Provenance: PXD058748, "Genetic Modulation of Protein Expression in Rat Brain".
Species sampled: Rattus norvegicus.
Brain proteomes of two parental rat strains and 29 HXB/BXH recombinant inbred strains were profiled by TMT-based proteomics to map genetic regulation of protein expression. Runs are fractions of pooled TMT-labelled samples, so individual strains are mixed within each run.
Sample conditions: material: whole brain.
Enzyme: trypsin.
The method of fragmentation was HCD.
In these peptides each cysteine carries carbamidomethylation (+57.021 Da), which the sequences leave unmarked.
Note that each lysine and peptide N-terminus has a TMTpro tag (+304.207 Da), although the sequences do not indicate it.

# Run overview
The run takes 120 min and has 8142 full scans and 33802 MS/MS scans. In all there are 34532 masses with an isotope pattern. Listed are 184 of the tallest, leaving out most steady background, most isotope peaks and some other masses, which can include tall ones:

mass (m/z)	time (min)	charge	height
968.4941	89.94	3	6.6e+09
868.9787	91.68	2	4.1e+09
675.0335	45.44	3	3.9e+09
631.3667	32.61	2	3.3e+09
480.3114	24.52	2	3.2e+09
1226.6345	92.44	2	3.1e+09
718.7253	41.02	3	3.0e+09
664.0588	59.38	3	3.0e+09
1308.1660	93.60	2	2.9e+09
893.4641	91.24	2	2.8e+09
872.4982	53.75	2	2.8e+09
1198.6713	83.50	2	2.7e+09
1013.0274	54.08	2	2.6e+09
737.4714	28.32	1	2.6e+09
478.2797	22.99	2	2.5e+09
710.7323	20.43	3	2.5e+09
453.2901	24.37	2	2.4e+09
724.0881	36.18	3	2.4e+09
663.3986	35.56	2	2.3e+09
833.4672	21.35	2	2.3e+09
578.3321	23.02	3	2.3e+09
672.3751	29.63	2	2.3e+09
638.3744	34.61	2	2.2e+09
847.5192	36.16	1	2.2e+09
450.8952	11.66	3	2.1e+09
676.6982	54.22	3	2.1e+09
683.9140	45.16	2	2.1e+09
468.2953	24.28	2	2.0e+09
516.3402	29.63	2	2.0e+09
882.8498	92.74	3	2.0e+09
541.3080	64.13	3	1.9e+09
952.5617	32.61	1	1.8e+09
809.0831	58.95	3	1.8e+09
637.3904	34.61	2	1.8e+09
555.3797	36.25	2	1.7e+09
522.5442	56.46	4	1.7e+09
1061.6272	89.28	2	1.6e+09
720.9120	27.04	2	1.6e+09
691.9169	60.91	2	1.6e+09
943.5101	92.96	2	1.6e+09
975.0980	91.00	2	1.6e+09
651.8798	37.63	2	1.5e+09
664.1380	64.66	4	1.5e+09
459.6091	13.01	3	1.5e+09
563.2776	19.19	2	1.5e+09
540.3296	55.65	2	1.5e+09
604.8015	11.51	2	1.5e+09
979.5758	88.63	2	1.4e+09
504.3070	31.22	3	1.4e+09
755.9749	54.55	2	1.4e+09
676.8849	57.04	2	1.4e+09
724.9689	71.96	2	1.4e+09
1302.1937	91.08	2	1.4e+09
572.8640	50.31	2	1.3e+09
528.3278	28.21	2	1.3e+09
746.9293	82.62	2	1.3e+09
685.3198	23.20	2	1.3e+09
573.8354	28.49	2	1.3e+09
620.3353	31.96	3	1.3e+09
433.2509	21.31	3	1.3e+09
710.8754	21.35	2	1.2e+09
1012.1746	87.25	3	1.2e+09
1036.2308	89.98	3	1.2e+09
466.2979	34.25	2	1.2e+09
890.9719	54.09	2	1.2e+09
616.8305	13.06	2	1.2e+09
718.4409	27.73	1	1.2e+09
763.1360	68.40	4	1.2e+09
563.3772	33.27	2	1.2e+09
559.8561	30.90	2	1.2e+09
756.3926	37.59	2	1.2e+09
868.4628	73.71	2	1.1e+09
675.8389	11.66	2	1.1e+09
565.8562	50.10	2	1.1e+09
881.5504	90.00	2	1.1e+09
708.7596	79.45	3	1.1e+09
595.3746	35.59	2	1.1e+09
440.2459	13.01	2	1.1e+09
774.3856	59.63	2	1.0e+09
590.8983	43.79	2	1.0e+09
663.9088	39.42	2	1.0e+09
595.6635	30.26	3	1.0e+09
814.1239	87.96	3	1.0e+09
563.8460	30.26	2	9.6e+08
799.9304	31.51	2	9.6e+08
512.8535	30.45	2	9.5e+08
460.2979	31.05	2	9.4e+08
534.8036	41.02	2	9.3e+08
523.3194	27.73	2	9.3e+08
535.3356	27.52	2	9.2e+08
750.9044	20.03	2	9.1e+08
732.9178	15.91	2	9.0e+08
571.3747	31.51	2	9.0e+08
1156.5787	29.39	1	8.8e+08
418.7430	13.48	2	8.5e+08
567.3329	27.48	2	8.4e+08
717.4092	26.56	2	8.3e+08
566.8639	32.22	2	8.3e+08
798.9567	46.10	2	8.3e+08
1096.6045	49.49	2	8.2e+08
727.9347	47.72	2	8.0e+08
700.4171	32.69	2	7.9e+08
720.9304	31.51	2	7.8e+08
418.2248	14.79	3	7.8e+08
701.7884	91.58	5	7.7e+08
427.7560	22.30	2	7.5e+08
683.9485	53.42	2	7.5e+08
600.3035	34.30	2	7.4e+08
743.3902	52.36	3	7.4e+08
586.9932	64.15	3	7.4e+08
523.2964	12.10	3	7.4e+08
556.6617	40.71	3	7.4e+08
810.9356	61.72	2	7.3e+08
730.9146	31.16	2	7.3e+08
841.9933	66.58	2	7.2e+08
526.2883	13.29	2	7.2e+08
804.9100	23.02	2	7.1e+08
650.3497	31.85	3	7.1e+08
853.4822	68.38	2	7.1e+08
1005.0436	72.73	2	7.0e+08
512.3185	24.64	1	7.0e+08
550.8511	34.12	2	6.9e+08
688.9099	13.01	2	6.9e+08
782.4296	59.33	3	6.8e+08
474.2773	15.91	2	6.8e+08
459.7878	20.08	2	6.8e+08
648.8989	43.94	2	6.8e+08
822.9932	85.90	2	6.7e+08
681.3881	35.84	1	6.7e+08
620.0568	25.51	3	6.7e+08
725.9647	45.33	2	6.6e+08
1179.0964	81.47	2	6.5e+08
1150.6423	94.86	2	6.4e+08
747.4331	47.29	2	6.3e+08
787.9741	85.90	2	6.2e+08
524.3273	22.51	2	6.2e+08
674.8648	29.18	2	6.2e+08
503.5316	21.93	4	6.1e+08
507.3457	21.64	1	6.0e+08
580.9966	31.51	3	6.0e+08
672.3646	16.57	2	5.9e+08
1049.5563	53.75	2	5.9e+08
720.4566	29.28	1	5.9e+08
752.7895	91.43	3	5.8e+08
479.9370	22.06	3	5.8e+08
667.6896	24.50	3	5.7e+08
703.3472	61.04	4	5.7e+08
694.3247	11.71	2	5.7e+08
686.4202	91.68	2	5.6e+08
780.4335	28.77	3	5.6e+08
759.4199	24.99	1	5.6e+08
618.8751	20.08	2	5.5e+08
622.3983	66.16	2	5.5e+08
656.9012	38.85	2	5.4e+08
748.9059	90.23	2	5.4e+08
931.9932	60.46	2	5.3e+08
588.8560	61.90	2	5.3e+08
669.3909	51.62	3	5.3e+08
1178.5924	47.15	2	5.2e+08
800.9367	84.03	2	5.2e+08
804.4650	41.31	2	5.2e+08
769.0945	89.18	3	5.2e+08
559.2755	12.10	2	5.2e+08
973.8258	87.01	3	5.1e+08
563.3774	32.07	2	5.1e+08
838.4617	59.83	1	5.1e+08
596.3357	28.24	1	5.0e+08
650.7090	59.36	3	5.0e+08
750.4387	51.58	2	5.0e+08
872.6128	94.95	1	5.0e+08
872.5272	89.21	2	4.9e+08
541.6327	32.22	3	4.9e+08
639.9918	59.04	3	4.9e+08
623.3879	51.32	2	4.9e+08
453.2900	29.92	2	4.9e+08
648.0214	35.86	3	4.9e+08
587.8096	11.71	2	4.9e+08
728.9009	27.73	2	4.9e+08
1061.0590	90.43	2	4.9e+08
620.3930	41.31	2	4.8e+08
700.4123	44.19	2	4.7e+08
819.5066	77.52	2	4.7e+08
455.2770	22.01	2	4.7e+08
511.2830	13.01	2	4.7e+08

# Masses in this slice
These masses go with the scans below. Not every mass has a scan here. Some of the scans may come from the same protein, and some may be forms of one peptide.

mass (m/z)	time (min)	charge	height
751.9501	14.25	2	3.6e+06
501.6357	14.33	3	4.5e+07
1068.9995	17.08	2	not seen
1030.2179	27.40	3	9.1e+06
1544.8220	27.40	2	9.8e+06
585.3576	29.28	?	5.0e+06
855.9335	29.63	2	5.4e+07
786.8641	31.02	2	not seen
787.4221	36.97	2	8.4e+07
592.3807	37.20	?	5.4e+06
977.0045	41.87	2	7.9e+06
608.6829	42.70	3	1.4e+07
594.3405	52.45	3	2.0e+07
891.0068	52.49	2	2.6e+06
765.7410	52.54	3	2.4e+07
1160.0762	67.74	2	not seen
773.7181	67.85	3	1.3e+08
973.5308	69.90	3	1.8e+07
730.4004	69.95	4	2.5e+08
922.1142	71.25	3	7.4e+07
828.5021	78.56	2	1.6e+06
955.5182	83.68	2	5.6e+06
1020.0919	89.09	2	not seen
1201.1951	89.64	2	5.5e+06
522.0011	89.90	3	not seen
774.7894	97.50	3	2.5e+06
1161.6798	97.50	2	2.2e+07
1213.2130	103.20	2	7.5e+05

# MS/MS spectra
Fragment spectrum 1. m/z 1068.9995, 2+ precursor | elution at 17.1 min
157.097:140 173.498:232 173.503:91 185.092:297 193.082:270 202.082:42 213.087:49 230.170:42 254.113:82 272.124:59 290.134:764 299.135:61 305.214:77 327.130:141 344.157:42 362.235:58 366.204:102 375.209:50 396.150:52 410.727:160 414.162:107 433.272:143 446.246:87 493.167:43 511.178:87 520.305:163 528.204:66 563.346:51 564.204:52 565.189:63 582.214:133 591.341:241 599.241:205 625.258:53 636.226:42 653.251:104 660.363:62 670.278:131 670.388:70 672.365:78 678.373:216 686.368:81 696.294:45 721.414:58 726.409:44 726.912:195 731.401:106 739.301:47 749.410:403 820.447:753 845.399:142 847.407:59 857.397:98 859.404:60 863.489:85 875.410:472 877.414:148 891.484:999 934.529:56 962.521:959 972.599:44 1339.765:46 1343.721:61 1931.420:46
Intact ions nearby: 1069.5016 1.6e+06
Candidate peptides: {"GASASAAAAPDNSNAASEPSS": "99%"}
From: Selenide, water dikinase 2 (rCG_40148, A0A8I6AUE8)
Assigned peaks:
157.097 int PS-CO
185.092 int PS
193.082 y(2)
202.082 int NS
213.087 int PD
272.124 y(3)-H2O
290.134 y(3)
305.214 tag ion
327.130 int PDN
344.157 int SNAA
362.235 b(1)
414.162 int PDNS
433.272 b(2)
520.305 b(3)
528.204 int PDNSN
563.346 a(4)
591.341 b(4)
599.241 int PDNSNA
660.363 b(5)-H2O
678.373 b(5)
721.414 a(6)
731.401 b(6)-H2O
749.410 b(6)
820.447 b(7)
863.489 a(8)
891.484 b(8)
934.529 a(9)
962.521 b(9)

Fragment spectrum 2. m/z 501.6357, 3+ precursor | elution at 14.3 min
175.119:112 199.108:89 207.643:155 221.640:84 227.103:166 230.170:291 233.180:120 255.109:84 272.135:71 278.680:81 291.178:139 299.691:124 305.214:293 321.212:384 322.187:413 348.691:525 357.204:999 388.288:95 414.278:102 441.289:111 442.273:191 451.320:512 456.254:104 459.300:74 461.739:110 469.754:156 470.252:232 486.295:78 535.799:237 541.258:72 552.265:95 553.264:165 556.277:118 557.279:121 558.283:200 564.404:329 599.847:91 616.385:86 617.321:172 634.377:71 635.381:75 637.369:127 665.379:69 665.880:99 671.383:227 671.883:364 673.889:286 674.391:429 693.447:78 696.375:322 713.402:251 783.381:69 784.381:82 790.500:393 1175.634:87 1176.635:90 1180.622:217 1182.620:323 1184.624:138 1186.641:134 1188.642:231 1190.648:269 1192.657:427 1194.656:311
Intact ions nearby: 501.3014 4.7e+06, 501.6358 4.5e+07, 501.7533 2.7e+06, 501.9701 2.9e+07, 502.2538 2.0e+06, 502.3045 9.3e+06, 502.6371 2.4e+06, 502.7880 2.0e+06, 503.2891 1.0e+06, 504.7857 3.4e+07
Candidate peptides: {"HRDPELK": "99%"}
From: DnaJ homolog subfamily C member 11 (Dnajc11, A6IUF7)
Assigned peaks:
221.640 b(1)++
291.178 b(2)-NH3++
299.691 b(2)++
305.214 tag ion
348.691 b(3)-NH3++
357.204 b(3)++
414.278 a(1)
442.273 b(1)
451.320 y(1)
461.739 b(5)-NH3++
470.252 b(5)++
564.404 y(2)
693.447 y(3)
696.375 b(3)-NH3
713.402 b(3)
790.500 y(4)

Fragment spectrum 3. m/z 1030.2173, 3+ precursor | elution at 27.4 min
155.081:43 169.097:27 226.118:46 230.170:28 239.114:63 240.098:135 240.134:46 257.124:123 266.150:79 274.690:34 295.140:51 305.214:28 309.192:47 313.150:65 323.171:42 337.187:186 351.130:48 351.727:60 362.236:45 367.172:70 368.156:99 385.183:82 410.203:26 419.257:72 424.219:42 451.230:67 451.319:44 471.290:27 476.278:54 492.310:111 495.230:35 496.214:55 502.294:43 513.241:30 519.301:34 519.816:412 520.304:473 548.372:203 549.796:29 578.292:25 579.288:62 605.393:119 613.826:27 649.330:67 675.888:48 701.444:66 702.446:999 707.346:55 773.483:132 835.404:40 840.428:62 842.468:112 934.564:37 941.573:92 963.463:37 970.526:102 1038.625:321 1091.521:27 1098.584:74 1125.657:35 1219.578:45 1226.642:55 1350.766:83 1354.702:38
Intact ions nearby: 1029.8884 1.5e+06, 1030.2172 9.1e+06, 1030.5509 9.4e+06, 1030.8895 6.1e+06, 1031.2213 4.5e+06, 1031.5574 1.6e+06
Candidate peptides: {"GGTPPQQQQQQQQPGASPPAAPGPK": "99%"}
From: a variant or close relative of Glutaminase kidney isoform, mitochondrial (Gls, P13264)
Assigned peaks:
155.081 int PG
169.097 int PA
226.118 int PQ
240.134 int PAA
257.124 int QQ
266.150 int PPA
274.690 y(2)++
305.214 tag ion
313.150 int PGAS
323.171 int PPQ
337.187 int PPAA
351.727 y(4)++
362.236 b(1)
385.183 int QQQ
410.203 int PGASP
419.257 b(2)
424.219 int TPPQ
451.230 int PPQQ
451.319 y(1)
471.290 y(7)++
492.310 a(3)
502.294 b(3)-H2O
513.241 int QQQQ
519.816 y(8)++
520.304 b(3)
548.372 y(2)
579.288 int PPQQQ
605.393 y(3)
675.888 y(12)++
702.446 y(4)
707.346 int PPQQQQ
773.483 y(5)
842.468 b(6)
941.573 y(7)
970.526 b(7)
1038.625 y(8)
1098.584 b(8)
1125.657 y(9)
1226.642 b(9)
1350.766 y(12)
1354.702 b(10)

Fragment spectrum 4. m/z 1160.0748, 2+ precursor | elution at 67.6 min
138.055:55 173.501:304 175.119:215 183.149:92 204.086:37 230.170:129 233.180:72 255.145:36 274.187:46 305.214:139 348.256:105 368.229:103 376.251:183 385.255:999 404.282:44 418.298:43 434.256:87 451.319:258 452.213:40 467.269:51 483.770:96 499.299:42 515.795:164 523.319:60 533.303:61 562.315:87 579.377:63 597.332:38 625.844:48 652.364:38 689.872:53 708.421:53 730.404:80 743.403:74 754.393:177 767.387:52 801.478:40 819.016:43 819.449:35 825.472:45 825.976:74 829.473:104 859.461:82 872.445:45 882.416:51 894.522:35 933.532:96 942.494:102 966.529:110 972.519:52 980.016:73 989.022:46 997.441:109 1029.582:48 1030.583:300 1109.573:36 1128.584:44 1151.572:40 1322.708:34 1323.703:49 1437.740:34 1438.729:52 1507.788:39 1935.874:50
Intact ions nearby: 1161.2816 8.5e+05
Candidate peptides: {"AFEDDDITHVEGSVDPIR": "99%"}
From: Obg-like ATPase 1 (Ola1, A0JPJ7)
Assigned peaks:
175.119 y(1)
305.214 tag ion
348.256 a(1)
368.229 y(3)-NH3
376.251 b(1)
385.255 y(3)
523.319 b(2)
652.364 b(3)
743.403 y(7)
767.387 b(4)
872.445 y(8)
882.416 b(5)
997.441 b(6)
1322.708 y(12)
1323.703 y(12) isotope
1437.740 y(13)

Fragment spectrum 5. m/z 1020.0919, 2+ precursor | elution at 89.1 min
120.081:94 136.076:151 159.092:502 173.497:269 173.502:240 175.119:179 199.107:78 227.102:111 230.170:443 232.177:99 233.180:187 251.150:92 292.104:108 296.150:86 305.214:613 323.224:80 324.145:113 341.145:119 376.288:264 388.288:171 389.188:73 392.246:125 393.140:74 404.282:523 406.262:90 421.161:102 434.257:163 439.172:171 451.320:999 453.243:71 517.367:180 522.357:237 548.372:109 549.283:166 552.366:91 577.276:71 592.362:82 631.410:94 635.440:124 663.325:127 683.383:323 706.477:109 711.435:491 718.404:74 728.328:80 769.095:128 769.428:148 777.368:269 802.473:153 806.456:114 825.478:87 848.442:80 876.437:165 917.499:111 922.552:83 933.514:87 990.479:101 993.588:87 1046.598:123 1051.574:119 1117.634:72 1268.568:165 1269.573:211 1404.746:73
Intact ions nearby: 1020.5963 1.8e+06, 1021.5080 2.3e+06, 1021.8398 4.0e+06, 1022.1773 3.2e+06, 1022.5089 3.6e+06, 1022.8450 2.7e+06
Candidate peptides: {"VLNGNMLASEALAK": "99%"}
From: inositol-1,4-bisphosphate 1-phosphatase (Inpp1, A0ABK0LV86)
Assigned peaks:
305.214 tag ion
376.288 a(1)
404.282 b(1)
451.320 y(1)
517.367 b(2)
522.357 y(2)
631.410 b(3)
635.440 y(3)
706.477 y(4)
802.473 b(5)
922.552 y(6)
933.514 b(6)
993.588 y(7)
1046.598 b(7)
1117.634 b(8)
1404.746 b(11)

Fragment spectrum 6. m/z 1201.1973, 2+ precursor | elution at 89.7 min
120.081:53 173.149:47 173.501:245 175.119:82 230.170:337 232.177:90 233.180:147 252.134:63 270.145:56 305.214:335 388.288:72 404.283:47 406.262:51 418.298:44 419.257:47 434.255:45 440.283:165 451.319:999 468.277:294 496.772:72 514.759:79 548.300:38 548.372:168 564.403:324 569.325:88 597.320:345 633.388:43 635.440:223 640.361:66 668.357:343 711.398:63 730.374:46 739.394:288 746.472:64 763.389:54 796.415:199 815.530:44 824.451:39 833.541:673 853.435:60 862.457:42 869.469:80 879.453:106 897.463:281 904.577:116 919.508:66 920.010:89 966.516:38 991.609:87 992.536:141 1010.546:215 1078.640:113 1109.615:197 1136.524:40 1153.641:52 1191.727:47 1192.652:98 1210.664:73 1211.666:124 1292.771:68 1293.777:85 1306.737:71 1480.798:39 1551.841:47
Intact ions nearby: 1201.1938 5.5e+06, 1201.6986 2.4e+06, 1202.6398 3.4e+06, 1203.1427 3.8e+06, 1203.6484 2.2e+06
Candidate peptides: {"YEAAGTLVTLSSAPTAIK": "99%"}
From: Coatomer subunit beta (Copb1, P23514)
Assigned peaks:
252.134 int APT-H2O
270.145 int APT
305.214 tag ion
440.283 a(1)
451.319 y(1)
468.277 b(1)
564.403 y(2)
569.325 a(2)
597.320 b(2)
635.440 y(3)
640.361 a(3)
668.357 b(3)
711.398 a(4)
739.394 b(4)
796.415 b(5)
815.530 y(5)-H2O
833.541 y(5)
869.469 a(6)
879.453 b(6)-H2O
897.463 b(6)
904.577 y(6)
991.609 y(7)
992.536 b(7)-H2O
1010.546 b(7)
1078.640 y(8)
1109.615 b(8)
1191.727 y(9)
1192.652 b(9)-H2O
1210.664 b(9)
1292.771 y(10)
1293.777 y(10) isotope

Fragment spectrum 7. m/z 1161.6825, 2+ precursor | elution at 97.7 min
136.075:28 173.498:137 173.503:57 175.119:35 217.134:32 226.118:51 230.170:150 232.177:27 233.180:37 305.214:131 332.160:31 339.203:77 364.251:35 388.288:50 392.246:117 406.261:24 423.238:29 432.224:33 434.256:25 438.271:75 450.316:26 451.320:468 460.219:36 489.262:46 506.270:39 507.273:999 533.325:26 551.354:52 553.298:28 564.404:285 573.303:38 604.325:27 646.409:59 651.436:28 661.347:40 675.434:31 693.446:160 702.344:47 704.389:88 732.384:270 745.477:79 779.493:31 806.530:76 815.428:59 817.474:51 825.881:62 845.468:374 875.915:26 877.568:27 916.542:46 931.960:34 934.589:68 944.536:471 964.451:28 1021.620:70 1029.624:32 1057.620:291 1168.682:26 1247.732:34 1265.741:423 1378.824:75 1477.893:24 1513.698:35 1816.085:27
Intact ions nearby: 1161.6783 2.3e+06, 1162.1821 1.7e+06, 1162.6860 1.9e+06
Candidate peptides: {"SDPGALVIPFSGALELK": "99%"}
From: Obg-like ATPase 1 (Ola1, A0JPJ7)
Assigned peaks:
226.118 int PGA
305.214 tag ion
332.160 int PFS
339.203 int PGAL
364.251 a(1)
392.246 b(1)
438.271 int PGALV
451.320 y(1)
460.219 int PFSGA
489.262 b(2)-H2O
507.273 b(2)
551.354 int PGALVI
564.404 y(2)
573.303 int PFSGAL
604.325 b(3)
661.347 b(4)
675.434 y(3)-H2O
693.446 y(3)
704.389 a(5)
732.384 b(5)
806.530 y(4)
817.474 a(6)
845.468 b(6)
877.568 y(5)
916.542 a(7)
934.589 y(6)
944.536 b(7)
1021.620 y(7)
1029.624 a(8)
1057.620 b(8)
1168.682 y(8)
1247.732 y(9)-H2O
1265.741 y(9)
1378.824 y(10)
1477.893 y(11)
1816.085 y(15)

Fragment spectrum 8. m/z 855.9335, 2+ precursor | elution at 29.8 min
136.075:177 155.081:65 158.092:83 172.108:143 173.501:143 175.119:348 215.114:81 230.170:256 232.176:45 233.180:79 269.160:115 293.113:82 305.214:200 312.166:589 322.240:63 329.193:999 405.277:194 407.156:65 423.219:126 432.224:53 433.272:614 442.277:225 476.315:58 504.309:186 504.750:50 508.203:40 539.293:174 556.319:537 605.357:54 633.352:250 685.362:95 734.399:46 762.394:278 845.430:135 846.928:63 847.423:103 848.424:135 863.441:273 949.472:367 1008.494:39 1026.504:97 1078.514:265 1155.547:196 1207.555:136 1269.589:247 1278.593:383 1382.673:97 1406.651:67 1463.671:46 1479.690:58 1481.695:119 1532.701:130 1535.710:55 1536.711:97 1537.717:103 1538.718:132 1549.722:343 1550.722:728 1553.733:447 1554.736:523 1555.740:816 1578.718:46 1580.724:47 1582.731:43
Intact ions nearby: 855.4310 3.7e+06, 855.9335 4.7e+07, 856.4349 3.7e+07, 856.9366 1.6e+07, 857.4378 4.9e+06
Candidate peptides: {"QAEETYENIPGR": "99%"}
From: Importin 5 (Ipo5, A0ABK0LAL4)
Assigned peaks:
136.075 Imm-Y
155.081 int PG
158.092 y(1)-NH3
175.119 y(1)
215.114 y(2)-NH3
293.113 int YE
305.214 tag ion
312.166 y(3)-NH3
329.193 y(3)
405.277 a(1)
407.156 int YEN
433.272 b(1)
442.277 y(4)
476.315 a(2)
504.309 b(2)
508.203 int TYEN
539.293 y(5)-NH3
556.319 y(5)
605.357 a(3)
633.352 b(3)
685.362 y(6)
734.399 a(4)
762.394 b(4)
845.430 b(5)-H2O
846.928 parent-H2O++
847.423 parent-NH3++
848.424 y(7)
863.441 b(5)
949.472 y(8)
1008.494 b(6)-H2O
1026.504 b(6)
1078.514 y(9)
1155.547 b(7)
1207.555 y(10)
1269.589 b(8)
1278.593 y(11)
1382.673 b(9)

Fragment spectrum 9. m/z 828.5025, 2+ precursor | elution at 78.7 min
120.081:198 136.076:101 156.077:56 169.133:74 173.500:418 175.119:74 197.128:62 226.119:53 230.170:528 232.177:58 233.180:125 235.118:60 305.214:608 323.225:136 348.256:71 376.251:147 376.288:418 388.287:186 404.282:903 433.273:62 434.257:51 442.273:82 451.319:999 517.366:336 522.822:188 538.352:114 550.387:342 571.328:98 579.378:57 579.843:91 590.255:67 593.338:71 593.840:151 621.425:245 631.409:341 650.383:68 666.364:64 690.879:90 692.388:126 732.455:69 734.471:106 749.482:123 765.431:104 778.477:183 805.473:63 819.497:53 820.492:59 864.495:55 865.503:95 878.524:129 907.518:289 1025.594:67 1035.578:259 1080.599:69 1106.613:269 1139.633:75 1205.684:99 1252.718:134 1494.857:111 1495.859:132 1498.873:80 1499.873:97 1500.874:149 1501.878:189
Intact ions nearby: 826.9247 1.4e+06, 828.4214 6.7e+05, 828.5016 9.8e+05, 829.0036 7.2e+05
Candidate peptides: {"VLNFEQAVK": "99%"}
From: N-alpha-acetyltransferase 35, NatC auxiliary subunit (Naa35, Q6DKG0)
Assigned peaks:
120.081 Imm-F
305.214 tag ion
376.288 a(1)
404.282 b(1)
451.319 y(1)
517.366 b(2)
550.387 y(2)
621.425 y(3)
631.409 b(3)
732.455 y(4)-NH3
749.482 y(4)
778.477 b(4)
819.497 parent-H2O++
878.524 y(5)
907.518 b(5)
1025.594 y(6)
1035.578 b(6)
1106.613 b(7)
1139.633 y(7)
1205.684 b(8)
1252.718 y(8)

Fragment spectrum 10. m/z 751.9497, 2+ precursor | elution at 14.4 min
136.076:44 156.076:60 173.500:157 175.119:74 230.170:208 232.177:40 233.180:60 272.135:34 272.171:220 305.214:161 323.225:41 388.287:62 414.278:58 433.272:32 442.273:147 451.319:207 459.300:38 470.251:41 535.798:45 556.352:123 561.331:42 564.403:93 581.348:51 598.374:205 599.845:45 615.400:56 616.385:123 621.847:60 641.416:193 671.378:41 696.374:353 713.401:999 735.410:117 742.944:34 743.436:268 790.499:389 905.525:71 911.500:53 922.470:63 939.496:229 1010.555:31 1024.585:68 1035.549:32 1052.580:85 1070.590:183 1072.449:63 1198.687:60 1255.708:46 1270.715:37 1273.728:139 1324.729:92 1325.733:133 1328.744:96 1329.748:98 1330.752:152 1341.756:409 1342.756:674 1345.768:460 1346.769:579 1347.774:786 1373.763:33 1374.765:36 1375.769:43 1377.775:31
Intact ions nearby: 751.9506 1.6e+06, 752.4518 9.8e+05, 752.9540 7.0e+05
The same neutral mass as scan 2, in a different charge state and at about the same time. Shared peaks include that scan's b(1), b(3), b(5)++, y(1), y(2) and y(4).
Candidate peptides: {"HRDPELK": "85%"}
From: DnaJ homolog subfamily C member 11 (Dnajc11, A6IUF7)
Assigned peaks:
305.214 tag ion
414.278 a(1)
442.273 b(1)
451.319 y(1)
470.251 b(5)++
564.403 y(2)
581.348 b(2)-NH3
598.374 b(2)
696.374 b(3)-NH3
713.401 b(3)
742.944 parent-H2O++
743.436 parent-NH3++
790.499 y(4)
905.525 y(5)
911.500 a(5)
922.470 b(5)-NH3
939.496 b(5)
1024.585 a(6)
1035.549 b(6)-NH3
1052.580 b(6)

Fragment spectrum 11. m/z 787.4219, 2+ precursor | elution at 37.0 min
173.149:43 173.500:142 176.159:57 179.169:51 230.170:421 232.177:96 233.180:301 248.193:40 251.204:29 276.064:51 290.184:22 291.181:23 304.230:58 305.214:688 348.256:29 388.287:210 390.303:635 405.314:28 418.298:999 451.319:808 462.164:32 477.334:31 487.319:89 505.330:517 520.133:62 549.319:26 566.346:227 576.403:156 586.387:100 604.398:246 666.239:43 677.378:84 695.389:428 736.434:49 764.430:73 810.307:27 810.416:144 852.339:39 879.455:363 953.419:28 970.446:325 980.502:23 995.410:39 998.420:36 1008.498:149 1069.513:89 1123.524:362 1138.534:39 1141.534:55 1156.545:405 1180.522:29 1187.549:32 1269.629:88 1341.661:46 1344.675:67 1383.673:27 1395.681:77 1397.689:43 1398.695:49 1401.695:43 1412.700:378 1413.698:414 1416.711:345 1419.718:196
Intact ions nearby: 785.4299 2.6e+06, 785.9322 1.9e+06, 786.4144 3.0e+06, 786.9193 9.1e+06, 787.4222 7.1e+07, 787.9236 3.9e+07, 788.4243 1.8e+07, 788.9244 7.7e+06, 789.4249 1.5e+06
Candidate peptides: {"ISVCDEDK": "99%"}
From: Rabphilin-3A (Rph3a, P47709) (or a close relative)
Assigned peaks:
276.064 int CD
305.214 tag ion
390.303 a(1)
418.298 b(1)
451.319 y(1)
462.164 int SVCD
477.334 a(2)
487.319 b(2)-H2O
505.330 b(2)
520.133 int CDED
549.319 y(2)-NH3
566.346 y(2)
576.403 a(3)
586.387 b(3)-H2O
604.398 b(3)
677.378 y(3)-H2O
695.389 y(3)
736.434 a(4)
764.430 b(4)
810.416 y(4)
879.455 b(5)
953.419 y(5)-NH3
970.446 y(5)
980.502 a(6)
1008.498 b(6)
1069.513 y(6)
1123.524 b(7)
1138.534 y(7)-H2O
1156.545 y(7)

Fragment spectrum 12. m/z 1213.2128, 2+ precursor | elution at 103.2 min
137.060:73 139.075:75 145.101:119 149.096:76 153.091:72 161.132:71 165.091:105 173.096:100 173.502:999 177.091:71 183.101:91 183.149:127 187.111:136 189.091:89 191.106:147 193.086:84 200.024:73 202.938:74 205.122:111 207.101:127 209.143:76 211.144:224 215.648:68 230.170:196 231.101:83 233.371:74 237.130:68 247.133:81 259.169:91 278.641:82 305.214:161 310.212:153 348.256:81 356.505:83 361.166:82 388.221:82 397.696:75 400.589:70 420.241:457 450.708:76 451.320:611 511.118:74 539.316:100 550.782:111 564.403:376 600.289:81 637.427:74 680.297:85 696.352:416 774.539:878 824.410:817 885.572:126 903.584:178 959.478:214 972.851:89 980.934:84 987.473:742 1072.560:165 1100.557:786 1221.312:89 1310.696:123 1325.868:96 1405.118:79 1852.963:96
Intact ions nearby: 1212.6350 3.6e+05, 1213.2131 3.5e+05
Candidate peptides: {"DFEQYLPLVIEPLIK": "99%"}
From: a variant or close relative of Importin 5 (Ipo5, A0ABK0LAL4)
Assigned peaks:
183.149 int LP-CO
211.144 int LP
305.214 tag ion
310.212 int PLV
420.241 b(1)
451.320 y(1)
539.316 a(2)
564.403 y(2)
696.352 b(3)
774.539 y(4)
824.410 b(4)
885.572 y(5)-H2O
903.584 y(5)
959.478 a(5)
987.473 b(5)
1072.560 a(6)
1100.557 b(6)
1310.696 b(8)
1325.868 y(9)

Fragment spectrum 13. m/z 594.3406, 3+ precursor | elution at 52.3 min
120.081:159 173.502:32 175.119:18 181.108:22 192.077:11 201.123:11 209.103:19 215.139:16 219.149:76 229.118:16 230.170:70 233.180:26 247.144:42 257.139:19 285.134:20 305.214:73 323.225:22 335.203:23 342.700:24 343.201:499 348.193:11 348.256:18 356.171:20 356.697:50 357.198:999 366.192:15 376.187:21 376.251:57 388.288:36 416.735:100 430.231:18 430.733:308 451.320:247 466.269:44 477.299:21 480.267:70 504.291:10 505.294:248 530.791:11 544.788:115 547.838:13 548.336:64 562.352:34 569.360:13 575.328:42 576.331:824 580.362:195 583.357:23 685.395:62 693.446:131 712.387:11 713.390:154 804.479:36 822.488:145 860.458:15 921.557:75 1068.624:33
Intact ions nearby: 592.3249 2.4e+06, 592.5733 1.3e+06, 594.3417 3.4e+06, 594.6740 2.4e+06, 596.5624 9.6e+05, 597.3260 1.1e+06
Candidate peptides: {"AEAHFVELEK": "99%"}
From: Secretogranin-1 (Chgb, O35314)
Assigned peaks:
120.081 Imm-F
181.108 int AH-CO
201.123 int VE-CO
209.103 int AH
219.149 int FV-CO
229.118 int VE
247.144 int FV
257.139 int HF-CO
285.134 int HF
305.214 tag ion
348.193 b(4)-H2O++
348.256 a(1)
356.171 int AHF
357.198 b(4)++
376.187 int FVE
376.251 b(1)
430.733 b(5)++
451.320 y(1)
477.299 a(2)
480.267 b(6)++
505.294 b(2)
544.788 b(7)++
548.336 a(3)
562.352 y(2)-H2O
576.331 b(3)
580.362 y(2)
685.395 a(4)
693.446 y(3)
713.390 b(4)
804.479 y(4)-H2O
822.488 y(4)
860.458 b(5)
921.557 y(5)
1068.624 y(6)

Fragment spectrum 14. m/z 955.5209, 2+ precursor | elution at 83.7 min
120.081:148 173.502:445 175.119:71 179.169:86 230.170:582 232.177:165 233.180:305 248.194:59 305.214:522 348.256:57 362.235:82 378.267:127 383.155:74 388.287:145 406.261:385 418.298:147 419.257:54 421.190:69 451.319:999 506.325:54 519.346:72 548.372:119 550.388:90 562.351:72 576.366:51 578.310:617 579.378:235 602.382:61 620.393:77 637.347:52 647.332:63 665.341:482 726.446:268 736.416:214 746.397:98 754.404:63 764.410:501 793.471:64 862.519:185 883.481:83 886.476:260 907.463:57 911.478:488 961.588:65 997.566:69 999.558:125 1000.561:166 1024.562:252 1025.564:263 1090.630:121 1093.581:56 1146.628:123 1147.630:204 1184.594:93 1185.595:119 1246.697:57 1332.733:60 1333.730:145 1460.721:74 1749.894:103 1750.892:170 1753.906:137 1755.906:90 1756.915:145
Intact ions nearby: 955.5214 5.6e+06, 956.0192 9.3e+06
Candidate peptides: {"TGDSVFLCFQK": "99%"}
From: Ras-related protein Rab-28 (Rab28, P51158)
Assigned peaks:
120.081 Imm-F
305.214 tag ion
378.267 a(1)
406.261 b(1)
421.190 int FLC
451.319 y(1)
562.351 y(2)-NH3
578.310 b(3)
579.378 y(2)
637.347 a(4)
647.332 b(4)-H2O
665.341 b(4)
726.446 y(3)
736.416 a(5)
746.397 b(5)-H2O
764.410 b(5)
883.481 a(6)
886.476 y(4)
911.478 b(6)
999.558 y(5)
1024.562 b(7)
1025.564 b(7) isotope
1146.628 y(6)
1184.594 b(8)
1185.595 b(8) isotope
1332.733 y(8)

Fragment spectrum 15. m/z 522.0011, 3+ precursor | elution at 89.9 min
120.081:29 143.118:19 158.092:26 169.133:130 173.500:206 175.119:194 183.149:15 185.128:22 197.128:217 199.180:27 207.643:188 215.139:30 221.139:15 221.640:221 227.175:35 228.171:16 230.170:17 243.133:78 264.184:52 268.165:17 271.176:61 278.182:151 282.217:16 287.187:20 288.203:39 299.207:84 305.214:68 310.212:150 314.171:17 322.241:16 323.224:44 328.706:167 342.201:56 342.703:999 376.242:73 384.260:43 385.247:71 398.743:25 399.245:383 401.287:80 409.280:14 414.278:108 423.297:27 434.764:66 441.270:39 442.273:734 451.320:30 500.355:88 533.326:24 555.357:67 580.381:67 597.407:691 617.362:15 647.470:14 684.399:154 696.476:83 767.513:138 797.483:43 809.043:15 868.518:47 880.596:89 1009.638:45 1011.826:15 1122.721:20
Candidate peptides: {"HLELAVPVILR": "99%"}
From: Albumin superfamily member 1 (Albfm1, F7FAY5)
Assigned peaks:
158.092 y(1)-NH3
169.133 int VP-CO
175.119 y(1)
185.128 int LA
197.128 int VP
199.180 int IL-CO
215.139 int LE-CO
221.640 b(1)++
227.175 int IL
243.133 int LE
268.165 int AVP
271.176 y(2)-NH3
278.182 b(2)++
288.203 y(2)
299.207 y(5)++
305.214 tag ion
310.212 int PVI
314.171 int ELA
342.703 b(3)++
384.260 y(7)++
399.245 b(4)++
401.287 y(3)
409.280 int VPVI
414.278 a(1)
423.297 int PVIL
434.764 b(5)++
442.273 b(1)
500.355 y(4)
555.357 b(2)
580.381 y(5)-NH3
597.407 y(5)
684.399 b(3)
696.476 y(6)
767.513 y(7)
797.483 b(4)
868.518 b(5)
880.596 y(8)
1009.638 y(9)
1122.721 y(10)

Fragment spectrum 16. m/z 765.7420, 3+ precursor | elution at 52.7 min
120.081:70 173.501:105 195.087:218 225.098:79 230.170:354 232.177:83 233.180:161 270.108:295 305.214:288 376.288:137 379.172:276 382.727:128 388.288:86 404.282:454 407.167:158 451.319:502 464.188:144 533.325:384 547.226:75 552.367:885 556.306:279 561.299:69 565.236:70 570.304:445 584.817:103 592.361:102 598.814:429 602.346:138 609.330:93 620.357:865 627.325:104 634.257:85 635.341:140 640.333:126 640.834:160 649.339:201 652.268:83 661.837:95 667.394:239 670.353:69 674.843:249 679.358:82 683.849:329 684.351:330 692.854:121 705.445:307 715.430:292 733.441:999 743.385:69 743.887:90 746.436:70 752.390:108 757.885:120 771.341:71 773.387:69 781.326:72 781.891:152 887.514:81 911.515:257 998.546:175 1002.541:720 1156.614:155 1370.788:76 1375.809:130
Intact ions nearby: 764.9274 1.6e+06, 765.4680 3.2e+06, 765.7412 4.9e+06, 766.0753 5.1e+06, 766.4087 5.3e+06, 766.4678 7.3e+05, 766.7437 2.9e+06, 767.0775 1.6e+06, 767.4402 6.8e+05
Candidate peptides: {"VESLPGDHGTSFPDTK": "99%"}
From: F-box only protein 6 (Fbxo6, Q923V4)
Assigned peaks:
120.081 Imm-F
195.087 int HG
270.108 int PGD
305.214 tag ion
376.288 a(1)
382.727 y(4)++
404.282 b(1)
407.167 int PGDH
451.319 y(1)
464.188 int PGDHG
533.325 b(2)
552.367 y(2)
561.299 b(8)-H2O++
565.236 int PGDHGT
570.304 b(8)++
592.361 a(3)
598.814 b(9)++
602.346 b(3)-H2O
620.357 b(3)
640.333 b(10)-H2O++
640.834 b(10)-H2O++ isotope
649.339 b(10)++
667.394 y(3)
683.849 b(11)-H2O++
684.351 b(11)-H2O++ isotope
692.854 b(11)++
705.445 a(4)
715.430 b(4)-H2O
733.441 b(4)
746.436 y(4)-H2O
781.891 y(12)++
887.514 b(6)
911.515 y(5)
998.546 y(6)
1002.541 b(7)
1156.614 y(8)

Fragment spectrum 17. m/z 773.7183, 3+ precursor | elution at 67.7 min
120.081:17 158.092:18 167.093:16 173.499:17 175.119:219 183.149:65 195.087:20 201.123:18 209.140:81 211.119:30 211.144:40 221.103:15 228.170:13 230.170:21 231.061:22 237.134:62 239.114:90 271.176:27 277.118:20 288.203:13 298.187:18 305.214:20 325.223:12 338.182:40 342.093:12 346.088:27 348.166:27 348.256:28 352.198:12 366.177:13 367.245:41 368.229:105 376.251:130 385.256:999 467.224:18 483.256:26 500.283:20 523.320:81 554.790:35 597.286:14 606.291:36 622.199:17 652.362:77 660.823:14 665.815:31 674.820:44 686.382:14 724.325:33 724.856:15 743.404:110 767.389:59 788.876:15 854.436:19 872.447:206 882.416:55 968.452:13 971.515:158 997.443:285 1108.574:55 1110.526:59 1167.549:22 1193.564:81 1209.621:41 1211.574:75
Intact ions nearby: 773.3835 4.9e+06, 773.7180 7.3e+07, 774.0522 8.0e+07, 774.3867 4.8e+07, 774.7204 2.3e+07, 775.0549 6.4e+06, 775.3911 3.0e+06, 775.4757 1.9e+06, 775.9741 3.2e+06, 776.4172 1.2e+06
Same neutral mass as scan 4, at another charge and at about the same time. Shared peaks include scan 4's b(3), b(4), b(5), b(6), y(1), y(3), y(7) and y(8).
Candidate peptides: {"AFEDDDITHVEGSVDPIR": "99%"}
From: Obg-like ATPase 1 (Ola1, A0JPJ7)
Assigned peaks:
120.081 Imm-F
158.092 y(1)-NH3
175.119 y(1)
183.149 int PI-CO
209.140 int HV-CO
211.119 int TH-CO
211.144 int PI
221.103 int TH-H2O
231.061 int DD
237.134 int HV
239.114 int TH
271.176 y(2)-NH3
277.118 int FE
288.203 y(2)
305.214 tag ion
338.182 int THV
346.088 int DDD
348.166 int HVE-H2O
348.256 a(1)
352.198 int ITH
366.177 int HVE
367.245 y(3)-H2O
368.229 y(3)-NH3
376.251 b(1)
385.256 y(3)
467.224 int DITH
483.256 y(4)-NH3
500.283 y(4)
523.320 b(2)
554.790 y(10)++
652.362 b(3)
665.815 b(9)-H2O++
674.820 b(9)++
686.382 y(6)
743.404 y(7)
767.389 b(4)
788.876 b(11)++
854.436 y(8)-H2O
872.447 y(8)
882.416 b(5)
971.515 y(9)
997.443 b(6)
1108.574 y(10)
1110.526 b(7)
1193.564 b(8)-H2O
1209.621 y(11)
1211.574 b(8)

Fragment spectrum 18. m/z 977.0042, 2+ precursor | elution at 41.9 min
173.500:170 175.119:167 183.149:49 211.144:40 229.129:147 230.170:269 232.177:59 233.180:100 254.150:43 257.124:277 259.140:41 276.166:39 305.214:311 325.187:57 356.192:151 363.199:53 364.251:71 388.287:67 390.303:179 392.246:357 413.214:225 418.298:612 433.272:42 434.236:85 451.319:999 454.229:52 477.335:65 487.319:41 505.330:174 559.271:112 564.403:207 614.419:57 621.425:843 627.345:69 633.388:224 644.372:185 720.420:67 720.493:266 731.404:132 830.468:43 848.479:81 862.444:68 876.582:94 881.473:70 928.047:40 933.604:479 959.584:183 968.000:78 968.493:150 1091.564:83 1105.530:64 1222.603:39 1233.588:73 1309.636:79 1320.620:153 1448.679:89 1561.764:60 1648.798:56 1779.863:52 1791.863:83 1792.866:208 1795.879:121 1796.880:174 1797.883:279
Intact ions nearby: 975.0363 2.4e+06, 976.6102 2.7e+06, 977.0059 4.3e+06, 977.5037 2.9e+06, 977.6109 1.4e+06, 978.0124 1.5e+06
Candidate peptides: {"SLQSQENMSPLASTR": "99%"}
From: Endonuclease domain containing 1 (Endod1, D3ZIP8)
Assigned peaks:
175.119 y(1)
259.140 y(2)-NH3
276.166 y(2)
305.214 tag ion
363.199 y(3)
364.251 a(1)
392.246 b(1)
434.236 y(4)
477.335 a(2)
487.319 b(2)-H2O
505.330 b(2)
627.345 y(6)-NH3
633.388 b(3)
644.372 y(6)
720.420 b(4)
731.404 y(7)
830.468 b(5)-H2O
848.479 b(5)
862.444 y(8)
968.000 parent-H2O++
968.493 parent-NH3++
1091.564 b(7)
1105.530 y(10)
1222.603 b(8)
1233.588 y(11)
1309.636 b(9)
1320.620 y(12)
1448.679 y(13)
1561.764 y(14)

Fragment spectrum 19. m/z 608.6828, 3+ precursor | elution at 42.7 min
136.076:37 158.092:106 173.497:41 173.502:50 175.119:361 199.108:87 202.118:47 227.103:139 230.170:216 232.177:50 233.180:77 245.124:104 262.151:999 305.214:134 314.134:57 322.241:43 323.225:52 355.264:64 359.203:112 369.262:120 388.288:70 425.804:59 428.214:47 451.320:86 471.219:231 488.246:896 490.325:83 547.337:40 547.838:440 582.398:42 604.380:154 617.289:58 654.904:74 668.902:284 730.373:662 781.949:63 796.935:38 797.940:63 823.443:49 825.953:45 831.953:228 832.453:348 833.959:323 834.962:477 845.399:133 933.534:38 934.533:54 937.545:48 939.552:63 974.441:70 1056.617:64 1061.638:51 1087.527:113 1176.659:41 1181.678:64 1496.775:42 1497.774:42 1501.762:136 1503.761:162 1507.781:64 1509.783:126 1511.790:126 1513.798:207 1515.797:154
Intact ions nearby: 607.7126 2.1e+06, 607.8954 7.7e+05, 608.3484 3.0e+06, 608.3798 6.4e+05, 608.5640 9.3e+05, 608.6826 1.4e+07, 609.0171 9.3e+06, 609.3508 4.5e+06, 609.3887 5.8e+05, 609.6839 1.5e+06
Candidate peptides: {"KLEDLEPESR": "99%"}
From: Large ribosomal subunit protein mL54 (Mrpl54, A6K8A2)
Assigned peaks:
158.092 y(1)-NH3
175.119 y(1)
199.108 int EP-CO
227.103 int EP
245.124 y(2)-NH3
262.151 y(2)
305.214 tag ion
314.134 int PES
369.262 b(1)++
425.804 b(2)++
471.219 y(4)-NH3
488.246 y(4)
490.325 b(3)++
547.838 b(4)++
604.380 b(5)++
617.289 y(5)
668.902 b(6)++
730.373 y(6)
781.949 b(8)++
845.399 y(7)
974.441 y(8)
1087.527 y(9)

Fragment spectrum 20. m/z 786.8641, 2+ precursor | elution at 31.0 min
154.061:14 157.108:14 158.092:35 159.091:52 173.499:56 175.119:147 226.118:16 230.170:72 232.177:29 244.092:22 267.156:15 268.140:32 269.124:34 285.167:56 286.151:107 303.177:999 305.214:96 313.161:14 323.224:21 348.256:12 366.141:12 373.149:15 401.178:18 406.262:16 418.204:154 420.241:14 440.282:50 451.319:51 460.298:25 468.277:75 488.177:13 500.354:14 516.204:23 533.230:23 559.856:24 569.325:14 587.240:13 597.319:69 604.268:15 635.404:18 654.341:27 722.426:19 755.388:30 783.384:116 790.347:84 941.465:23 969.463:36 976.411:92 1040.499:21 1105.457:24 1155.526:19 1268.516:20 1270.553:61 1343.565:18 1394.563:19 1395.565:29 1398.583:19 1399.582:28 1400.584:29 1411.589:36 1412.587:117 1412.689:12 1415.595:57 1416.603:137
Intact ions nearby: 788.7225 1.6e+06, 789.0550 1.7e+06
Candidate peptides: {"YEGEWADDQR": "99%"}
From: Radial spoke head 1 homolog (Rsph1, A0A9K3Y812)
Assigned peaks:
157.108 y(1)-H2O
158.092 y(1)-NH3
159.091 Imm-W
175.119 y(1)
244.092 int DQ
285.167 y(2)-H2O
286.151 y(2)-NH3
303.177 y(2)
305.214 tag ion
373.149 int GEW
401.178 y(3)-NH3
418.204 y(3)
440.282 a(1)
468.277 b(1)
488.177 int WADD
516.204 y(4)-NH3
533.230 y(4)
569.325 a(2)
587.240 y(5)-NH3
597.319 b(2)
604.268 y(5)
654.341 b(3)
755.388 a(4)
783.384 b(4)
790.347 y(6)
941.465 a(5)
969.463 b(5)
976.411 y(8)
1040.499 b(6)
1105.457 y(9)
1155.526 b(7)
1270.553 b(8)

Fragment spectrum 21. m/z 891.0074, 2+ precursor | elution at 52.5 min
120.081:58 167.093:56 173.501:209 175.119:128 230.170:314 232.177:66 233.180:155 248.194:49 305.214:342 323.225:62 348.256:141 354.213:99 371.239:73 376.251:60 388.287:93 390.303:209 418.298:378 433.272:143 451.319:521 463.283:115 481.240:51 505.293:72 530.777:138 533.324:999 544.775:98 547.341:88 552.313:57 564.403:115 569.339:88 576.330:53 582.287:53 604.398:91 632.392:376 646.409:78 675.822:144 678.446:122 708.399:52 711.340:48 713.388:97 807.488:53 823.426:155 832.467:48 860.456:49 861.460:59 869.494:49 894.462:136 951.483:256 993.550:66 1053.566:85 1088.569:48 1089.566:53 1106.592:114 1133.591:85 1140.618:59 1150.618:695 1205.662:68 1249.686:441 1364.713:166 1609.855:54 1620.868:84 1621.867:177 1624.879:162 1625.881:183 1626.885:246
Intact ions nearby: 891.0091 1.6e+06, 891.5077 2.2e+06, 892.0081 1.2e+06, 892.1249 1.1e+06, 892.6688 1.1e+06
Same neutral mass as scan 13, in a different charge state and at about the same time. Recurring here: scan 13's b(1), b(2), b(3), b(4), b(5) and y(1).
Candidate peptides: {"AEAHFVELEK": "90%"}
From: Secretogranin-1 (Chgb, O35314)
Assigned peaks:
120.081 Imm-F
305.214 tag ion
348.256 a(1)
376.251 b(1)
451.319 y(1)
505.293 b(2)
576.330 b(3)
713.388 b(4)
832.467 a(5)
860.456 b(5)
1088.569 b(7)
1089.566 b(7) isotope

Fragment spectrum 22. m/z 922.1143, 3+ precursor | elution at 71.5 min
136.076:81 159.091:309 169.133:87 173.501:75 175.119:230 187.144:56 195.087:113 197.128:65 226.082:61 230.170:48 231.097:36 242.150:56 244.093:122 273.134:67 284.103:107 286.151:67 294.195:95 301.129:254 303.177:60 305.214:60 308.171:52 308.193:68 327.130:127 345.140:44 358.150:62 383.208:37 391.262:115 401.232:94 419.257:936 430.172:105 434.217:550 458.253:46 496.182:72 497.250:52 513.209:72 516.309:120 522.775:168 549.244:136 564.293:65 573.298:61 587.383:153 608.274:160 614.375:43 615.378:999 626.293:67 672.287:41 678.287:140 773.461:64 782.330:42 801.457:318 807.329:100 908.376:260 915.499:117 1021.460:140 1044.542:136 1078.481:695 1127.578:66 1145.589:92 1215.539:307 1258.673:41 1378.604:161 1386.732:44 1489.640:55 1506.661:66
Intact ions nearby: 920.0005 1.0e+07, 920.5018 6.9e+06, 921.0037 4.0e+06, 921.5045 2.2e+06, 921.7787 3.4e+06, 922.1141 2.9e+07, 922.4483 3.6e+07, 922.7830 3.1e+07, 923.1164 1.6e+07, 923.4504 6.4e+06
Candidate peptides: {"NPVWNETLQYHGITEEDMQR": "99%"}
From: Rabphilin-3A (Rph3a, P47709)
Assigned peaks:
136.076 Imm-Y
159.091 Imm-W
169.133 int PV-CO
175.119 y(1)
195.087 int HG
197.128 int PV
226.082 int NE-H2O
231.097 int ET
242.150 int LQ
244.093 int NE
273.134 int WN-CO
286.151 y(2)-NH3
301.129 int WN
303.177 y(2)
305.214 tag ion
308.171 int HGI
327.130 int NET-H2O
345.140 int NET
358.150 int YHG
383.208 int PVW
391.262 a(1)
419.257 b(1)
430.172 int WNE
434.217 y(3)
497.250 int PVWN
516.309 b(2)
549.244 y(4)
587.383 a(3)
608.274 y(10)++
615.378 b(3)
626.293 int PVWNE
678.287 y(5)
773.461 a(4)
801.457 b(4)
807.329 y(6)
908.376 y(7)
915.499 b(5)
1021.460 y(8)
1044.542 b(6)
1078.481 y(9)
1127.578 b(7)-H2O
1145.589 b(7)
1215.539 y(10)
1258.673 b(8)
1378.604 y(11)
1386.732 b(9)
1489.640 y(12)-NH3
1506.661 y(12)

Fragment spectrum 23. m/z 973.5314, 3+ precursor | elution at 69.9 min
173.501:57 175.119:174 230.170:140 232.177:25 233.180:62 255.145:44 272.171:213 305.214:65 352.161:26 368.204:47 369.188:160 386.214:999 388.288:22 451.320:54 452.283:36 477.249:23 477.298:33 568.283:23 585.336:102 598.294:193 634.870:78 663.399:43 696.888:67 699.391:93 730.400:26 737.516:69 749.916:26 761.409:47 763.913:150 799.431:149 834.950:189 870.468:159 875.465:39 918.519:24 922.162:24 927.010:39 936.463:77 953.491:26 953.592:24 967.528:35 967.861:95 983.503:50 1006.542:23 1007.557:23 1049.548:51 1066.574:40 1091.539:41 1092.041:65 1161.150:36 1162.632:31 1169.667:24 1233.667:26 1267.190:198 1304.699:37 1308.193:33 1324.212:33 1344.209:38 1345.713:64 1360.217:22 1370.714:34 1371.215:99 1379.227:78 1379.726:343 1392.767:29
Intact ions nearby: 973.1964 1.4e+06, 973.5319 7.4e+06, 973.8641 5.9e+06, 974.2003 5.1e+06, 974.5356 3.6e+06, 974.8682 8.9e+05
Candidate peptides: {"KSESEVEEAAAIIAQRPDNPR": "99%"}
From: Drebrin (Dbn1, Q07266)
Assigned peaks:
175.119 y(1)
255.145 y(2)-NH3
272.171 y(2)
305.214 tag ion
368.204 y(3)-H2O
369.188 y(3)-NH3
386.214 y(3)
477.249 y(8)++
477.298 b(3)++
585.336 b(5)++
598.294 y(5)
634.870 b(6)++
696.888 y(13)++
699.391 b(7)++
737.516 b(1)
761.409 y(14)++
763.913 b(8)++
799.431 b(9)++
834.950 b(10)++
870.468 b(11)++
875.465 y(16)++
927.010 b(12)++
936.463 y(8)-NH3
953.491 y(8)
953.592 b(3)
967.528 parent-H2O+++
967.861 parent-NH3+++
983.503 y(18)++
1049.548 y(9)-NH3
1066.574 y(9)
1091.539 y(20)++
1092.041 y(20)++ isotope
1161.150 b(16)++
1162.632 y(10)-NH3
1169.667 b(5)
1233.667 y(11)-NH3
1267.190 b(18)++
1304.699 y(12)-NH3
1324.212 b(19)++
1392.767 y(13)

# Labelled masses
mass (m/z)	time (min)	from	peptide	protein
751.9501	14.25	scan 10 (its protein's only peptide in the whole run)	HRDPELK	Dnajc11 (rests on one peptide)
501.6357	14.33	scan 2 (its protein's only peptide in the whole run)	HRDPELK	Dnajc11 (rests on one peptide)
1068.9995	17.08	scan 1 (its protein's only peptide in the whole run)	GASASAAAAPDNSNAASEPSS	Selenide, water dikinase 2 (A0A8I6AUE8) (rests on one peptide)
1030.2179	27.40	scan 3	GGTPPQQQQQQQQPGASPPAAPGPK	a variant or close relative of Gls
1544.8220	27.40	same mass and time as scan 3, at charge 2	GGTPPQQQQQQQQPGASPPAAPGPK	a variant or close relative of Gls
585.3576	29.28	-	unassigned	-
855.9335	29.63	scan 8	QAEETYENIPGR	Ipo5
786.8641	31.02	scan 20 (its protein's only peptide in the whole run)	YEGEWADDQR	Rsph1 (rests on one peptide)
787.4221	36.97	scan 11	ISVCDEDK	Rph3a (or a close relative)
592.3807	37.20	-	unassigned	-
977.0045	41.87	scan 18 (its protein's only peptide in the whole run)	SLQSQENMSPLASTR	Endod1 (rests on one peptide)
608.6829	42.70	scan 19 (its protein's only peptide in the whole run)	KLEDLEPESR	Mrpl54 (rests on one peptide)
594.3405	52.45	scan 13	AEAHFVELEK	Chgb
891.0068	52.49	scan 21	AEAHFVELEK	Chgb
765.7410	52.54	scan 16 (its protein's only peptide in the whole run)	VESLPGDHGTSFPDTK	Fbxo6 (rests on one peptide)
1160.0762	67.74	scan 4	AFEDDDITHVEGSVDPIR	Ola1
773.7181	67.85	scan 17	AFEDDDITHVEGSVDPIR	Ola1
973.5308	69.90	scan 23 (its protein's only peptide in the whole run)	KSESEVEEAAAIIAQRPDNPR	Dbn1 (rests on one peptide)
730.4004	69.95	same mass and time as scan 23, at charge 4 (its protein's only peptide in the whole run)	KSESEVEEAAAIIAQRPDNPR	Dbn1 (rests on one peptide)
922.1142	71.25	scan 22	NPVWNETLQYHGITEEDMQR	Rph3a
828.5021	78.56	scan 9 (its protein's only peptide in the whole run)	VLNFEQAVK	Naa35 (rests on one peptide)
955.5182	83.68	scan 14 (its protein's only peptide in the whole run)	TGDSVFLCFQK	Rab28 (rests on one peptide)
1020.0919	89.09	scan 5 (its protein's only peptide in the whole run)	VLNGNMLASEALAK	Inpp1 (rests on one peptide)
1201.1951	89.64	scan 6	YEAAGTLVTLSSAPTAIK	Copb1
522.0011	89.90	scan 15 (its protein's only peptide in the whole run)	HLELAVPVILR	Albfm1 (rests on one peptide)
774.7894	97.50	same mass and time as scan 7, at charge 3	SDPGALVIPFSGALELK	Ola1
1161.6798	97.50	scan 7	SDPGALVIPFSGALELK	Ola1
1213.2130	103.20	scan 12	DFEQYLPLVIEPLIK	a variant or close relative of Ipo5

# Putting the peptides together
- Scans 4, 7 and 17: 2 peptides of Obg-like ATPase 1 (Ola1, A0JPJ7). These scans cover residues 126-143 and 254-270 of its 396 residues.
- Scans 8 and 12: 2 peptides of Importin 5 (Ipo5, A0ABK0LAL4) or of its close relatives.
- Scans 11 and 22: 2 peptides of Rabphilin-3A (Rph3a, P47709). These scans cover residues 446-465 and 470-477 of its 684 residues. 1 of the peptides could also come from a close relative.